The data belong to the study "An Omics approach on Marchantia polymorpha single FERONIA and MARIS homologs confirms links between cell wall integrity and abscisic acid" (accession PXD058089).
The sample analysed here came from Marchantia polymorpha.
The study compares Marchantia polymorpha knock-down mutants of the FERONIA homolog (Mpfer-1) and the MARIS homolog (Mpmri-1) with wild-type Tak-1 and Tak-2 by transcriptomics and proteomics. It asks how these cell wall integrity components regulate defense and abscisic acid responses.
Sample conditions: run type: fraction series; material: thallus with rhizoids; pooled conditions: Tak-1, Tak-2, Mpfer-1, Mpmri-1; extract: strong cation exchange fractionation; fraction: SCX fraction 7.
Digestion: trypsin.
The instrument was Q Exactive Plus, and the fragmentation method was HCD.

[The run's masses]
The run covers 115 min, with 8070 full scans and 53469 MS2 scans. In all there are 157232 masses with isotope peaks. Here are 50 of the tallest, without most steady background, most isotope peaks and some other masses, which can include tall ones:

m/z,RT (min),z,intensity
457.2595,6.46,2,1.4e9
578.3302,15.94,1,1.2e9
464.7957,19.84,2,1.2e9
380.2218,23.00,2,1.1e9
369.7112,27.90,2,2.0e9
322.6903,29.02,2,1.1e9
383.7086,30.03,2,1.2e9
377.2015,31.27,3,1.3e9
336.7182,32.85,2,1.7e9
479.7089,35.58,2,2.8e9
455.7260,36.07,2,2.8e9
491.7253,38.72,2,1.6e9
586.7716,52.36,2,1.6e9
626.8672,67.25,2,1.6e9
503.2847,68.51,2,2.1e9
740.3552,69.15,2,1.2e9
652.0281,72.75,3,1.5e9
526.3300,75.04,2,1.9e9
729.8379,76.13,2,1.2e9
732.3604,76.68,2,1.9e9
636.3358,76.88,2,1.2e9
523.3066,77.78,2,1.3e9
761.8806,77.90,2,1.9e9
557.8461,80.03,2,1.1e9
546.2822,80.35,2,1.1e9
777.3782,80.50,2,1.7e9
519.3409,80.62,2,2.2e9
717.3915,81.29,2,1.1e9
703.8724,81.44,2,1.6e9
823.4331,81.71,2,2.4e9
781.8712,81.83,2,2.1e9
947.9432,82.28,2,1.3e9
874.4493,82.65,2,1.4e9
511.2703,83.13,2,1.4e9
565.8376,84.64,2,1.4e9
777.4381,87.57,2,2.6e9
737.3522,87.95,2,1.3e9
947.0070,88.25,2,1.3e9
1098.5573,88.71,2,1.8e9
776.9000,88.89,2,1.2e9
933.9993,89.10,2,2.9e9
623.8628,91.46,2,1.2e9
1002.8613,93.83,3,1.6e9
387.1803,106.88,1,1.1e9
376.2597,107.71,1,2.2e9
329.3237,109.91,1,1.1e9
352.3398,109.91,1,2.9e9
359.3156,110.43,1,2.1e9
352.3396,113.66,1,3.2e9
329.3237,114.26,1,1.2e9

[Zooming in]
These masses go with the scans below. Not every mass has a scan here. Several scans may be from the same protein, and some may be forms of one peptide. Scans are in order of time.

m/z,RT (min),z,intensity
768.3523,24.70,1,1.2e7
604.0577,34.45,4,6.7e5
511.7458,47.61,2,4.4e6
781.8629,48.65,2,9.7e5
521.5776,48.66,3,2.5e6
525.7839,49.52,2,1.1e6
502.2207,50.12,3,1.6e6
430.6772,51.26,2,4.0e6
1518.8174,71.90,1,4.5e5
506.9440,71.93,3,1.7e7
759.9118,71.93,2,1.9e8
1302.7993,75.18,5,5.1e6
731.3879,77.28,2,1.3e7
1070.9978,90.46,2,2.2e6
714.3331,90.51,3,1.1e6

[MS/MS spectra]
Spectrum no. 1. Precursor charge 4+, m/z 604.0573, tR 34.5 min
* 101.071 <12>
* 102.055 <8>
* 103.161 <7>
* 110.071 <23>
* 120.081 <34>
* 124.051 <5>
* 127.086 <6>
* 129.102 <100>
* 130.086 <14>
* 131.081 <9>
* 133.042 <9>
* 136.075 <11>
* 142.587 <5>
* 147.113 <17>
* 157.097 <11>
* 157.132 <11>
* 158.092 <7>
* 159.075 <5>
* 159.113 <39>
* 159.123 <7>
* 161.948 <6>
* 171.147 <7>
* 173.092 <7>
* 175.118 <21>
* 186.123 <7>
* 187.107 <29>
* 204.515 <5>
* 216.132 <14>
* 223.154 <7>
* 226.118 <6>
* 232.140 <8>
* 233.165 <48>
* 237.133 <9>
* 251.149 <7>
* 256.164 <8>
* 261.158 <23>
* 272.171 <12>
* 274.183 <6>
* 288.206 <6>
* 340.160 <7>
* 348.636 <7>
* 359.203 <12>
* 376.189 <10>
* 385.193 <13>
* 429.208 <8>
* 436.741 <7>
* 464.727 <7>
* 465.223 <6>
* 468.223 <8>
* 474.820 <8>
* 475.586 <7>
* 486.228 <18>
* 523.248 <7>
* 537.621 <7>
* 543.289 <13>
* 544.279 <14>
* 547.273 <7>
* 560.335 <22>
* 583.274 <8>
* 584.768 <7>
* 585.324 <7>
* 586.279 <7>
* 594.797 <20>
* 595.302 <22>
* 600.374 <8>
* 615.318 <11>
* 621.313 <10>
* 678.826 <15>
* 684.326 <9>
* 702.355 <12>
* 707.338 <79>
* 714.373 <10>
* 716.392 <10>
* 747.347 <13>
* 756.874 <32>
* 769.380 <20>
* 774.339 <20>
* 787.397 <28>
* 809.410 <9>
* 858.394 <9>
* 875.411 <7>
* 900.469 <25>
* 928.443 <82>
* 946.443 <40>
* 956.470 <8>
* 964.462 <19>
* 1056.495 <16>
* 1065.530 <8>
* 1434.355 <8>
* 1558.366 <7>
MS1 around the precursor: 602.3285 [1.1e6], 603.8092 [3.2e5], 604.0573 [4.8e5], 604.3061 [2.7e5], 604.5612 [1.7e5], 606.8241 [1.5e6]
Best candidate: SVSKPNSSIVGN[+0.9840]GKQPESANAPSR selected as M+1 (prob. 0.90)
Protein: Ubiquitin carboxyl-terminal hydrolase (AXG93_2543s1090, A0A176VKX3)
Ions assigned: 101.071 is imm Q, 102.055 is imm E, 158.092 is y1-17, 159.113 is a2, 175.118 is y1, 187.107 is b2, 359.203 is y3, 385.193 is b8-18^2, 429.208 is internal-N[+0.9840]GKQ, 464.727 is y9^2, 544.279 is y5, 615.318 is y6, 621.313 is y12^2, 678.826 is y13^2, 702.355 is y7, 707.338 is y14^2, 756.874 is y15^2, 769.380 is b8-18, 787.397 is b8, 900.469 is b9, 928.443 is y9, 1056.495 is y10

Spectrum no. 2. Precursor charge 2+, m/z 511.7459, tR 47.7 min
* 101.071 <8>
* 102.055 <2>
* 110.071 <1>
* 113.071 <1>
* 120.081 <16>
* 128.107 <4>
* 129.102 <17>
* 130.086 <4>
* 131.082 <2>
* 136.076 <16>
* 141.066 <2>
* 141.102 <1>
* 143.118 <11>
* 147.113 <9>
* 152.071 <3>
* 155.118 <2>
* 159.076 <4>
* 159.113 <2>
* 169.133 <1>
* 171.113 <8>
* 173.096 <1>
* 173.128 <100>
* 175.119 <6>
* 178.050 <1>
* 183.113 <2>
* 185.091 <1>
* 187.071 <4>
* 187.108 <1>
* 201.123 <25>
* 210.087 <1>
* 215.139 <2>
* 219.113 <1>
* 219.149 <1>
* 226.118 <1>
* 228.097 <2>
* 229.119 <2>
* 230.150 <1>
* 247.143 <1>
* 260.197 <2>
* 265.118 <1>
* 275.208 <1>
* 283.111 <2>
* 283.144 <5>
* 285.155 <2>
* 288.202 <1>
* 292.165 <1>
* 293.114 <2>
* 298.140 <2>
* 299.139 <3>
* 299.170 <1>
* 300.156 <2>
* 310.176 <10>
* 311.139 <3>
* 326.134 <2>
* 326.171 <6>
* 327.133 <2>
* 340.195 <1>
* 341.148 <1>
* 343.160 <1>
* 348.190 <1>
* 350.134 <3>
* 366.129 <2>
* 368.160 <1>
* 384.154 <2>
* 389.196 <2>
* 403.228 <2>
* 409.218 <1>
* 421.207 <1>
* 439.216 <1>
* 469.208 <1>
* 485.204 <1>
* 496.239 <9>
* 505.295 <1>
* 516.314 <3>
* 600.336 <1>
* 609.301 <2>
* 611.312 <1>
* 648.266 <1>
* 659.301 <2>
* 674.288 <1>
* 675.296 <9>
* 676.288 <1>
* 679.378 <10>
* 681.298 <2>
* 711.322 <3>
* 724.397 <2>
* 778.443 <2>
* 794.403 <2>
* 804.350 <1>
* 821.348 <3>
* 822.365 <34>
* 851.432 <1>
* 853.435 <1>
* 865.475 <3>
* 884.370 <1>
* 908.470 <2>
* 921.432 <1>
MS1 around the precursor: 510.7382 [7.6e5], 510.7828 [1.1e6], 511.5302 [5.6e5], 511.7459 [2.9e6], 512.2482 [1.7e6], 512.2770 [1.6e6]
Best candidate: unknown

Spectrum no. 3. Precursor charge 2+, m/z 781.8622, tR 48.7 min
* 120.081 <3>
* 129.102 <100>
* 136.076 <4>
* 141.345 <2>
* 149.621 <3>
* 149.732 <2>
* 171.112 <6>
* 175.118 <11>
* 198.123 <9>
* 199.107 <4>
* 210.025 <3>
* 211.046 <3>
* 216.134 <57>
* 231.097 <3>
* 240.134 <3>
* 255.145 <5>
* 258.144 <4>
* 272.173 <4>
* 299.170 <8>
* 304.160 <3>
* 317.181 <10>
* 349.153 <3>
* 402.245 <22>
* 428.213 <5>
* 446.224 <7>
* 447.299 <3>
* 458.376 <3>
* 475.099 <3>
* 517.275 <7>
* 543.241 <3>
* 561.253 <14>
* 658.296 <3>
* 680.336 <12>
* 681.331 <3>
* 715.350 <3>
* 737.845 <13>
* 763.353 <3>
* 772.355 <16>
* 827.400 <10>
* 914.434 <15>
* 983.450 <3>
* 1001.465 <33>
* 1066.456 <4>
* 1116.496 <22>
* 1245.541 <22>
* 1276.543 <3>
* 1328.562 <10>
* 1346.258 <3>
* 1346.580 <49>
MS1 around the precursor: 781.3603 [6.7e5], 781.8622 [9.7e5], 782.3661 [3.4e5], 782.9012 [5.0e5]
Best candidate: SKTEDSSFYDNLR selected as M+1 (prob. 0.99)
Protein: Uncharacterized protein (Mp_4g18160, A0AAF6BB58)
Ions assigned: 120.081 is imm F, 136.076 is imm Y, 175.118 is y1, 198.123 is b2-18, 199.107 is b2-17, 216.134 is b2, 231.097 is internal-TE, 299.170 is b3-18, 317.181 is b3, 402.245 is y3, 428.213 is b4-18, 446.224 is b4, 517.275 is y4, 543.241 is b5-18, 561.253 is b5, 680.336 is y5, 737.845 is y12^2, 772.355 is p-18^2, 827.400 is y6, 914.434 is y7, 983.450 is y8-18, 1001.465 is y8, 1116.496 is y9, 1245.541 is y10, 1328.562 is y11-18, 1346.580 is y11

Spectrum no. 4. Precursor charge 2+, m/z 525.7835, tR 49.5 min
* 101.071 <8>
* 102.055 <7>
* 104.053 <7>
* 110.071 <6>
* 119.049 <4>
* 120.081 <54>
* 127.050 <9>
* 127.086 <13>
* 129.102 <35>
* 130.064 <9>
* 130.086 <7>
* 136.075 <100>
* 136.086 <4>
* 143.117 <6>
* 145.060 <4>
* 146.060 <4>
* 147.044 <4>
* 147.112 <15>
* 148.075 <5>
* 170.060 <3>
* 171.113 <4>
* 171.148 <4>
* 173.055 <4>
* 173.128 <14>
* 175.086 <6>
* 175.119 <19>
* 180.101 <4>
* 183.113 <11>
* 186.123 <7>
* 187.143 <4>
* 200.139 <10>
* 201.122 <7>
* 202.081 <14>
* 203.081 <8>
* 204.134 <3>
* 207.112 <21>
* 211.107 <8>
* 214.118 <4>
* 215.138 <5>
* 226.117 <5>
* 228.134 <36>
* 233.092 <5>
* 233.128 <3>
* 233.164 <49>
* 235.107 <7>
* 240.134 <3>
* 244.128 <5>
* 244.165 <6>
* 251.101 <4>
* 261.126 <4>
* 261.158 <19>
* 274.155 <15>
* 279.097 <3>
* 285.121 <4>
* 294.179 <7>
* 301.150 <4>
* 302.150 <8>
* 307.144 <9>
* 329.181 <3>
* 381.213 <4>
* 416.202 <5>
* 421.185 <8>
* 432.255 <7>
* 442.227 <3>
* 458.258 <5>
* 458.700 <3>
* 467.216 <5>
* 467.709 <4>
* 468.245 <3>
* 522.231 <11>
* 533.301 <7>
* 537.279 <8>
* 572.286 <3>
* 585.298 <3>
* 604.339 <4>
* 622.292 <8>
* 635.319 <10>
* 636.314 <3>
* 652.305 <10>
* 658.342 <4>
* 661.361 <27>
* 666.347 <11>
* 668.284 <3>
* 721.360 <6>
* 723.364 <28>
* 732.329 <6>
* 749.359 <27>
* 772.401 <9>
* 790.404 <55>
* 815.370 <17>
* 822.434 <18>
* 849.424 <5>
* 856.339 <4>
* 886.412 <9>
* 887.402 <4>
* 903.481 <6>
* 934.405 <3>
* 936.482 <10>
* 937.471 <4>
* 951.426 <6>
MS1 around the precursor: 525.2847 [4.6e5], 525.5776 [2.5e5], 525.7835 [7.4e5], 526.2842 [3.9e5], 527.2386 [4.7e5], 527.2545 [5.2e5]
Best candidate: FLEGATSAVR (prob. 0.99)
Protein: HAUS augmin-like complex subunit 6 N-terminal domain-containing protein (AXG93_961s1270, A0A176VRE5)
Ions assigned: 102.055 is imm E, 120.081 is imm F, 175.119 is y1, 233.164 is a2, 261.158 is b2, 432.255 is y4, 533.301 is y5, 604.339 is y6, 661.361 is y7, 772.401 is y8-18, 790.404 is y8, 903.481 is y9

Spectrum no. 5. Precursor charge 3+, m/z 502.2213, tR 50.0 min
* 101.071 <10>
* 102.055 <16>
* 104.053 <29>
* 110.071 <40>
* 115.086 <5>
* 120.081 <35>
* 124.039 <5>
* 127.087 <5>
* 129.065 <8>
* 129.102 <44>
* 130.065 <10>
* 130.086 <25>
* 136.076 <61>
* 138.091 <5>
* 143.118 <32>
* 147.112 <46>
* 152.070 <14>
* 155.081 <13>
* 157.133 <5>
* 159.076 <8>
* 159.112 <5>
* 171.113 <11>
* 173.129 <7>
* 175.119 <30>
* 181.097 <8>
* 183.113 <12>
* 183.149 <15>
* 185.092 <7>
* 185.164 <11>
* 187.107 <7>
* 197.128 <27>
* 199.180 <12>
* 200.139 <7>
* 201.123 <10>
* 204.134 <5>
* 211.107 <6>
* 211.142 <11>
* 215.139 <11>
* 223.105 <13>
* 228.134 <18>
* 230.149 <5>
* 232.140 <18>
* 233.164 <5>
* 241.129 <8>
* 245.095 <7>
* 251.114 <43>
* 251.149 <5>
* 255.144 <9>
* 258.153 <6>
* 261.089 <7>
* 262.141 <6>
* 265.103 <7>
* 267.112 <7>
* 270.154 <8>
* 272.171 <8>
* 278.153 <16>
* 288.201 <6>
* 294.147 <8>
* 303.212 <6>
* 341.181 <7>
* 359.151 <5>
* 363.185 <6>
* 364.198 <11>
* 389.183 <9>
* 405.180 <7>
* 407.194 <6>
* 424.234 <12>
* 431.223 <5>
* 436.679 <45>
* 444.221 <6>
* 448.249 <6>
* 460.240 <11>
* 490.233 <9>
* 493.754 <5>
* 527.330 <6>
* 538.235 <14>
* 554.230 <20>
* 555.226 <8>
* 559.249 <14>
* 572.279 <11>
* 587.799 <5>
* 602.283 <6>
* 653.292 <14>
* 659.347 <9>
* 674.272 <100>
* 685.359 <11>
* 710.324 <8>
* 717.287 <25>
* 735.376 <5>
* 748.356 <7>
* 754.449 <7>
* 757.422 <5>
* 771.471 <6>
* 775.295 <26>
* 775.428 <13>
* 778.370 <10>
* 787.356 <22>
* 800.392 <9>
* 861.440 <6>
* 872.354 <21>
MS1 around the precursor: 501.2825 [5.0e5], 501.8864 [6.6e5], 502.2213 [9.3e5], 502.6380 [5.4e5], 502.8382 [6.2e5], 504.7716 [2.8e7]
Best candidate: no confident match

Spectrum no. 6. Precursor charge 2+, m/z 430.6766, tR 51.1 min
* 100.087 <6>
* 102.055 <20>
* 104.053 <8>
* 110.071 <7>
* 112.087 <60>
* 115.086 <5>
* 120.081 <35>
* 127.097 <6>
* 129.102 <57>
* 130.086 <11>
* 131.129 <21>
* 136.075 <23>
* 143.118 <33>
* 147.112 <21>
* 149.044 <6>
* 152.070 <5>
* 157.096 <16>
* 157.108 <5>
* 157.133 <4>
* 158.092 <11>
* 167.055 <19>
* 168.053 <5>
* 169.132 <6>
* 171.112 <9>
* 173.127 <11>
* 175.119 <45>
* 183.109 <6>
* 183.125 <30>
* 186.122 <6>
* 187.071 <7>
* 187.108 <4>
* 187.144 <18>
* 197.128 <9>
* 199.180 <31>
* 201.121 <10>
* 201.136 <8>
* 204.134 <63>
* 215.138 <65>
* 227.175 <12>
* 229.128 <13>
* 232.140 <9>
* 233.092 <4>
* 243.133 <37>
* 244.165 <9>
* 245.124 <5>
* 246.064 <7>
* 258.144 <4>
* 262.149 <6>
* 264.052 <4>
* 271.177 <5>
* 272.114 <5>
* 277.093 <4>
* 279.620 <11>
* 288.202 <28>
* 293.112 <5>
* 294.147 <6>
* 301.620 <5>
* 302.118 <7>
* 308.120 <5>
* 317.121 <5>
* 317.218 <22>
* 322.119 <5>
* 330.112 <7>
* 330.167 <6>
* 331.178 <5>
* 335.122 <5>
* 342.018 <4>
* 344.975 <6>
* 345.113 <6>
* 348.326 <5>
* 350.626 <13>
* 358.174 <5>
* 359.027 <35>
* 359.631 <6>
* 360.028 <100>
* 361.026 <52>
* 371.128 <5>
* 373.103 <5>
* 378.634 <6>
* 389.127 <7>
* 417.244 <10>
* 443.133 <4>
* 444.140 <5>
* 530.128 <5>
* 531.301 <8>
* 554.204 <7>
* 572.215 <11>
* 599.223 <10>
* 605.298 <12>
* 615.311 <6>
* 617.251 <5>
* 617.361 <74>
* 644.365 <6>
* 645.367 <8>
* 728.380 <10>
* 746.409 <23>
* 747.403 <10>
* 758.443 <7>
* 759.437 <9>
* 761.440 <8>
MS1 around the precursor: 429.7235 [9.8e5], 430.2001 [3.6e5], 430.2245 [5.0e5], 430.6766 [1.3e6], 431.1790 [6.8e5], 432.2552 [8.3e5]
Best candidate: no reliable match

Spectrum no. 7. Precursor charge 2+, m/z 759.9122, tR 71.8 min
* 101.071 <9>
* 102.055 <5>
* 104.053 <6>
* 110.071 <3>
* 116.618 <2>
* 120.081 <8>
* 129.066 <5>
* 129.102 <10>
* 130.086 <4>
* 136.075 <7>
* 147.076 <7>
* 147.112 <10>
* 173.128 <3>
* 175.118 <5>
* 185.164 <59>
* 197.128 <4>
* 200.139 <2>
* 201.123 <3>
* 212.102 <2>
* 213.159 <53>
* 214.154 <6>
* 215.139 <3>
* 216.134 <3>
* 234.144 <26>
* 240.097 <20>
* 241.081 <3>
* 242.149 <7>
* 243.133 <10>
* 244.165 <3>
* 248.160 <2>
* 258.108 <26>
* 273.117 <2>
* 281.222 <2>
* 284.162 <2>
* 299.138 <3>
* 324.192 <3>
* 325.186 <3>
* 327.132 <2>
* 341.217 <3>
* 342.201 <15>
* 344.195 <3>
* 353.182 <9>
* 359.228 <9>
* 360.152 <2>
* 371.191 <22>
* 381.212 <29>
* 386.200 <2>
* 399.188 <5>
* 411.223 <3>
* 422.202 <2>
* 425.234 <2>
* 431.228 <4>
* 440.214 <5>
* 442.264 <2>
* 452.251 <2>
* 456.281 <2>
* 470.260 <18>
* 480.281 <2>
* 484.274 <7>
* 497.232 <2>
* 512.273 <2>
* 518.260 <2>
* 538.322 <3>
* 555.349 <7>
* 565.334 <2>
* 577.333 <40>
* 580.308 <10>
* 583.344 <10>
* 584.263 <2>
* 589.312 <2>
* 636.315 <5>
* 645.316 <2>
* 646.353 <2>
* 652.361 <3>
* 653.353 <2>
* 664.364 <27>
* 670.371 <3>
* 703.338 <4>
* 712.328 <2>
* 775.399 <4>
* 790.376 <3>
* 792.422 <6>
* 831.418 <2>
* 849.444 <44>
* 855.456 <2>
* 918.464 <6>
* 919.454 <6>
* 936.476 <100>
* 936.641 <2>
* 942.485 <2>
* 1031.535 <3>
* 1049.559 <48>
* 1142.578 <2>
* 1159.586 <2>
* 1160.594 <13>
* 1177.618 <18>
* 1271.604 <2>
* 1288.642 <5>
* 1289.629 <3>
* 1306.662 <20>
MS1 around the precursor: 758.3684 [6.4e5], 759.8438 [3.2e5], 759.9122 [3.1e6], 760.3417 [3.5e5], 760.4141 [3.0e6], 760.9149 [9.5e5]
Best candidate: VLEQLSGQSPVFSK (prob. 0.99)
Protein: 60S ribosomal protein L11 (Mp_6g18870, A0AAF6BTK7)
Ions assigned: 101.071 is imm Q, 102.055 is imm E, 120.081 is imm F, 129.102 is y1-18, 130.086 is y1-17, 147.112 is y1, 173.128 is internal-LS-28, 185.164 is a2, 197.128 is internal-PV, 201.123 is internal-LS, 213.159 is b2, 214.154 is internal-QL-28, 215.139 is internal-LE-28, 216.134 is y2-18, 234.144 is y2, 240.097 is internal-EQ-18, 242.149 is internal-QL, 243.133 is internal-LE, 258.108 is internal-EQ, 273.117 is internal-SGQ, 284.162 is internal-SPV, 324.192 is b3-18, 342.201 is b3, 344.195 is internal-PVF, 353.182 is internal-LEQ-18, 360.152 is internal-SGQS, 371.191 is internal-LEQ, 381.212 is y3, 386.200 is internal-QLSG, 431.228 is internal-SPVF, 442.264 is a4, 452.251 is b4-18, 470.260 is b4, 480.281 is y4, 484.274 is internal-LEQL, 555.349 is a5, 565.334 is b5-18, 577.333 is y5, 580.308 is y11-18^2, 583.344 is b5, 589.312 is y11^2, 645.316 is y12-17^2, 646.353 is y6-18, 652.361 is b6-18, 653.353 is b6-17, 664.364 is y6, 670.371 is b6, 775.399 is y7-17, 792.422 is y7, 849.444 is y8, 855.456 is b8, 918.464 is y9-18, 919.454 is y9-17, 936.476 is y9, 942.485 is b9, 1049.559 is y10, 1160.594 is y11-17, 1177.618 is y11, 1288.642 is y12-18, 1289.629 is y12-17, 1306.662 is y12

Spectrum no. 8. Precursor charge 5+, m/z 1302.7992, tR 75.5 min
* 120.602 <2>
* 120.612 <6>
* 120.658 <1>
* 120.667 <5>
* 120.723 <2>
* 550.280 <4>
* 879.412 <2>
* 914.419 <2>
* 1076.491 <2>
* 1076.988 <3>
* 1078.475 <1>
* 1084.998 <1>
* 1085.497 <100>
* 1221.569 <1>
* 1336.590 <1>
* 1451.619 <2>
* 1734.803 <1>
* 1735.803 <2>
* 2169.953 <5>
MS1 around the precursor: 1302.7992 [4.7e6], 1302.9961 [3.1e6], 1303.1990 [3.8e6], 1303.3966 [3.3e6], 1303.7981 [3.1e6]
Best candidate: not identified

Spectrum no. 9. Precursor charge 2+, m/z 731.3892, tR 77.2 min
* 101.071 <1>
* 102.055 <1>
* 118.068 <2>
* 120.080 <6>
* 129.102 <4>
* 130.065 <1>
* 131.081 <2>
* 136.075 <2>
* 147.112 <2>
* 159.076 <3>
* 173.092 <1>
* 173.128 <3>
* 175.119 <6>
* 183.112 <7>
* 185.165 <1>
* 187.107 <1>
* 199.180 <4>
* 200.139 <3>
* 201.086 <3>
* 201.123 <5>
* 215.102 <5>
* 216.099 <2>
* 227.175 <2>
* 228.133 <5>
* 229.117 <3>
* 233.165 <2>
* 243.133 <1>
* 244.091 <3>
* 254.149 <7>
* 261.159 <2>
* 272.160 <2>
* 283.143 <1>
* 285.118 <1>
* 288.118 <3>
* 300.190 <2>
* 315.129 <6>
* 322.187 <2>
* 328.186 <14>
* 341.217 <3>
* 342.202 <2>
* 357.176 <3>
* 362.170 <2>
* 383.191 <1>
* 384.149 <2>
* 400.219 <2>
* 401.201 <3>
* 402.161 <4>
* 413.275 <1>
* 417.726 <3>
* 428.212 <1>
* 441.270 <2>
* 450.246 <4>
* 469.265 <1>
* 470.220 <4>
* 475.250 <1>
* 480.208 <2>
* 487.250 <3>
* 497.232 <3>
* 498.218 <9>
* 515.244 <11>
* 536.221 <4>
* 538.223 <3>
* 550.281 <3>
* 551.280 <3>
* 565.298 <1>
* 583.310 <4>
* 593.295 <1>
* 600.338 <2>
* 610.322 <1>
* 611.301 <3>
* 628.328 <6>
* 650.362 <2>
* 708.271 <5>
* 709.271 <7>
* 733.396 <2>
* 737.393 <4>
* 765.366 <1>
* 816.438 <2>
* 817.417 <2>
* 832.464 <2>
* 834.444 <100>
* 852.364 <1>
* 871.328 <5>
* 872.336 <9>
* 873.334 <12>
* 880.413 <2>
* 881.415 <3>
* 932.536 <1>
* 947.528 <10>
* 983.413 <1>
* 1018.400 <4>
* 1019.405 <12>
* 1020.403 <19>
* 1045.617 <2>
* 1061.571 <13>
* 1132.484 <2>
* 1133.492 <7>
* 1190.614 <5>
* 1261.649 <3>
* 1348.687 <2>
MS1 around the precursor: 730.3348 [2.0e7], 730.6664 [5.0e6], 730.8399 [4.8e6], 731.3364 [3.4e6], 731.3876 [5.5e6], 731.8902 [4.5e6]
Best candidate: ISAENLPSSIQFR (prob. 0.99)
Protein: Uncharacterized protein (Mp_4g18160, A0AAF6BB58)
Ions assigned: 101.071 is imm Q, 102.055 is imm E, 120.080 is imm F, 131.081 is internal-SA-28, 159.076 is internal-SA, 173.092 is internal-AE-28, 173.128 is a2, 175.119 is y1, 183.112 is b2-18, 200.139 is internal-NL-28, 201.086 is internal-AE, 201.123 is b2, 216.099 is internal-EN-28, 228.133 is internal-NL, 244.091 is internal-EN, 254.149 is b3-18, 272.160 is b3, 288.118 is internal-SAE, 315.129 is internal-AEN, 322.187 is y2, 357.176 is internal-ENL, 383.191 is b4-18, 401.201 is b4, 402.161 is internal-SAEN, 417.726 is y7^2, 428.212 is internal-AENL, 450.246 is y3, 487.250 is a5, 497.232 is b5-18, 498.218 is b5-17, 515.244 is b5, 600.338 is a6, 610.322 is b6-18, 611.301 is b6-17, 628.328 is b6, 650.362 is y5, 737.393 is y6, 816.438 is y7-18, 817.417 is y7-17, 834.444 is y7, 947.528 is y8, 1061.571 is y9, 1190.614 is y10, 1261.649 is y11, 1348.687 is y12

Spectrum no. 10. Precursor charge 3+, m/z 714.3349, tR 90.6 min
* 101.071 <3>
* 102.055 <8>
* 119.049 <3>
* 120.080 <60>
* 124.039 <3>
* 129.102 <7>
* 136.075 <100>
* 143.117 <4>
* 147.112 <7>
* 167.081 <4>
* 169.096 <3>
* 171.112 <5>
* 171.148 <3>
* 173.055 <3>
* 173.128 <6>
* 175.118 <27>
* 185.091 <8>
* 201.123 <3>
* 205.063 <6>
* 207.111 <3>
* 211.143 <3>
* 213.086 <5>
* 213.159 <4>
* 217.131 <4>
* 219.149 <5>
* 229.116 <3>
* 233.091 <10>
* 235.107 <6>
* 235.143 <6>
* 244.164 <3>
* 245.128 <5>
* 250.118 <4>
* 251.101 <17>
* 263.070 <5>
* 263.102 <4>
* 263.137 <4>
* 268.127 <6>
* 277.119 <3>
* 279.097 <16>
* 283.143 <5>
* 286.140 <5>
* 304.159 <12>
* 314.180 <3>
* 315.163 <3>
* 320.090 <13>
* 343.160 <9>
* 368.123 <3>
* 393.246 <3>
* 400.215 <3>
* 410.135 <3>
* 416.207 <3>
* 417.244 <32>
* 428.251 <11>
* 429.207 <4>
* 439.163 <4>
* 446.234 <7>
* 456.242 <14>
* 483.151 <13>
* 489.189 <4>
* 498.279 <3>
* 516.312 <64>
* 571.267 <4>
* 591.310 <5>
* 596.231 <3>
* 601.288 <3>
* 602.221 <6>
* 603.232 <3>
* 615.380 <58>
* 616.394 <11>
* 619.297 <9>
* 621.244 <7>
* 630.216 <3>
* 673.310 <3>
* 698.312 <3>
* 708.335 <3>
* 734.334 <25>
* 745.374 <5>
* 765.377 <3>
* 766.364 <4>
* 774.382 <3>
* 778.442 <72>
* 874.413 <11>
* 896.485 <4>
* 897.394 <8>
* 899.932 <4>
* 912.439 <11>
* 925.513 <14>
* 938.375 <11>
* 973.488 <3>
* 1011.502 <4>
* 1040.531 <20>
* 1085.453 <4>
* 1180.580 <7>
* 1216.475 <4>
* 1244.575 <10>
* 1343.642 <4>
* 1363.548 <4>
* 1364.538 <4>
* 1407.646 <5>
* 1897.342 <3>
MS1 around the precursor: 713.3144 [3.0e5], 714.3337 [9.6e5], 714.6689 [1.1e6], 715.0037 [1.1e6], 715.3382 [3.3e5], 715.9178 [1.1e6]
Best candidate: YDPSTGIYGM[+15.9949]DFYVVLER (prob. 0.99)
Protein: 60S ribosomal protein L11 (Mp_6g18870, A0AAF6BTK7)
Ions assigned: 102.055 is imm E, 120.080 is imm F, 136.075 is imm Y, 143.117 is internal-GI-28, 167.081 is internal-PS-18, 171.112 is internal-GI, 175.118 is y1, 185.091 is internal-PS, 205.063 is internal-GM[+15.9949], 213.086 is internal-DP, 213.159 is internal-VL, 235.107 is internal-DF-28, 235.143 is internal-YV-28, 251.101 is a2, 263.070 is internal-M[+15.9949]D, 263.102 is internal-DF, 263.137 is internal-YV, 268.127 is internal-PST-18, 279.097 is b2, 286.140 is internal-PST, 304.159 is y2, 320.090 is internal-GM[+15.9949]D, 343.160 is internal-PSTG, 368.123 is internal-YGM[+15.9949], 400.215 is y3-17, 410.135 is internal-M[+15.9949]DF, 417.244 is y3, 456.242 is internal-PSTGI, 483.151 is internal-YGM[+15.9949]D, 516.312 is y4, 603.232 is b6-18, 615.380 is y5, 621.244 is b6, 708.335 is p-18^3, 734.334 is b7, 778.442 is y6, 874.413 is y15-18^2, 897.394 is b8, 925.513 is y7, 1040.531 is y8, 1216.475 is b11, 1244.575 is y10, 1363.548 is b12, 1407.646 is y11

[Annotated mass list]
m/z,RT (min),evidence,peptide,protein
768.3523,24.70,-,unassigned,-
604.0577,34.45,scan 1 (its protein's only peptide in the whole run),SVSKPNSSIVGN[+0.9840]GKQPESANAPSR selected as M+1,Ubiquitin carboxyl-terminal hydrolase (A0A176VKX3) (rests on one peptide)
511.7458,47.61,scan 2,unassigned,-
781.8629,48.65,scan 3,SKTEDSSFYDNLR selected as M+1,Uncharacterized protein (A0AAF6BB58)
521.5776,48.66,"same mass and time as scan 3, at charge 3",SKTEDSSFYDNLR selected as M+1,Uncharacterized protein (A0AAF6BB58)
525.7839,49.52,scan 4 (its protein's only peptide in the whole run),FLEGATSAVR,HAUS augmin-like complex subunit 6 N-terminal domain-containing protein (A0A176VRE5) (rests on one peptide)
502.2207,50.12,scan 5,unassigned,-
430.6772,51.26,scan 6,unassigned,-
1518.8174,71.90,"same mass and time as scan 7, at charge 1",VLEQLSGQSPVFSK,60S ribosomal protein L11 (A0AAF6BTK7)
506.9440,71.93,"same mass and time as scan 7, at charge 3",VLEQLSGQSPVFSK,60S ribosomal protein L11 (A0AAF6BTK7)
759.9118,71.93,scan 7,VLEQLSGQSPVFSK,60S ribosomal protein L11 (A0AAF6BTK7)
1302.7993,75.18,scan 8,unassigned,-
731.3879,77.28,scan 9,ISAENLPSSIQFR,Uncharacterized protein (A0AAF6BB58)
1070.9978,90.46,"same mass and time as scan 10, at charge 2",YDPSTGIYGM[+15.9949]DFYVVLER,60S ribosomal protein L11 (A0AAF6BTK7)
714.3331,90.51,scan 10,YDPSTGIYGM[+15.9949]DFYVVLER,60S ribosomal protein L11 (A0AAF6BTK7)

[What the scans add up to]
- Scans 3 and 9: 2 peptides of Uncharacterized protein (Mp_4g18160, A0AAF6BB58). These scans cover residues 122-134 and 406-418 of its 422 residues.
- Scans 7 and 10: 2 peptides of 60S ribosomal protein L11 (Mp_6g18870, A0AAF6BTK7). These scans cover residues 38-51 and 118-135 of its 181 residues.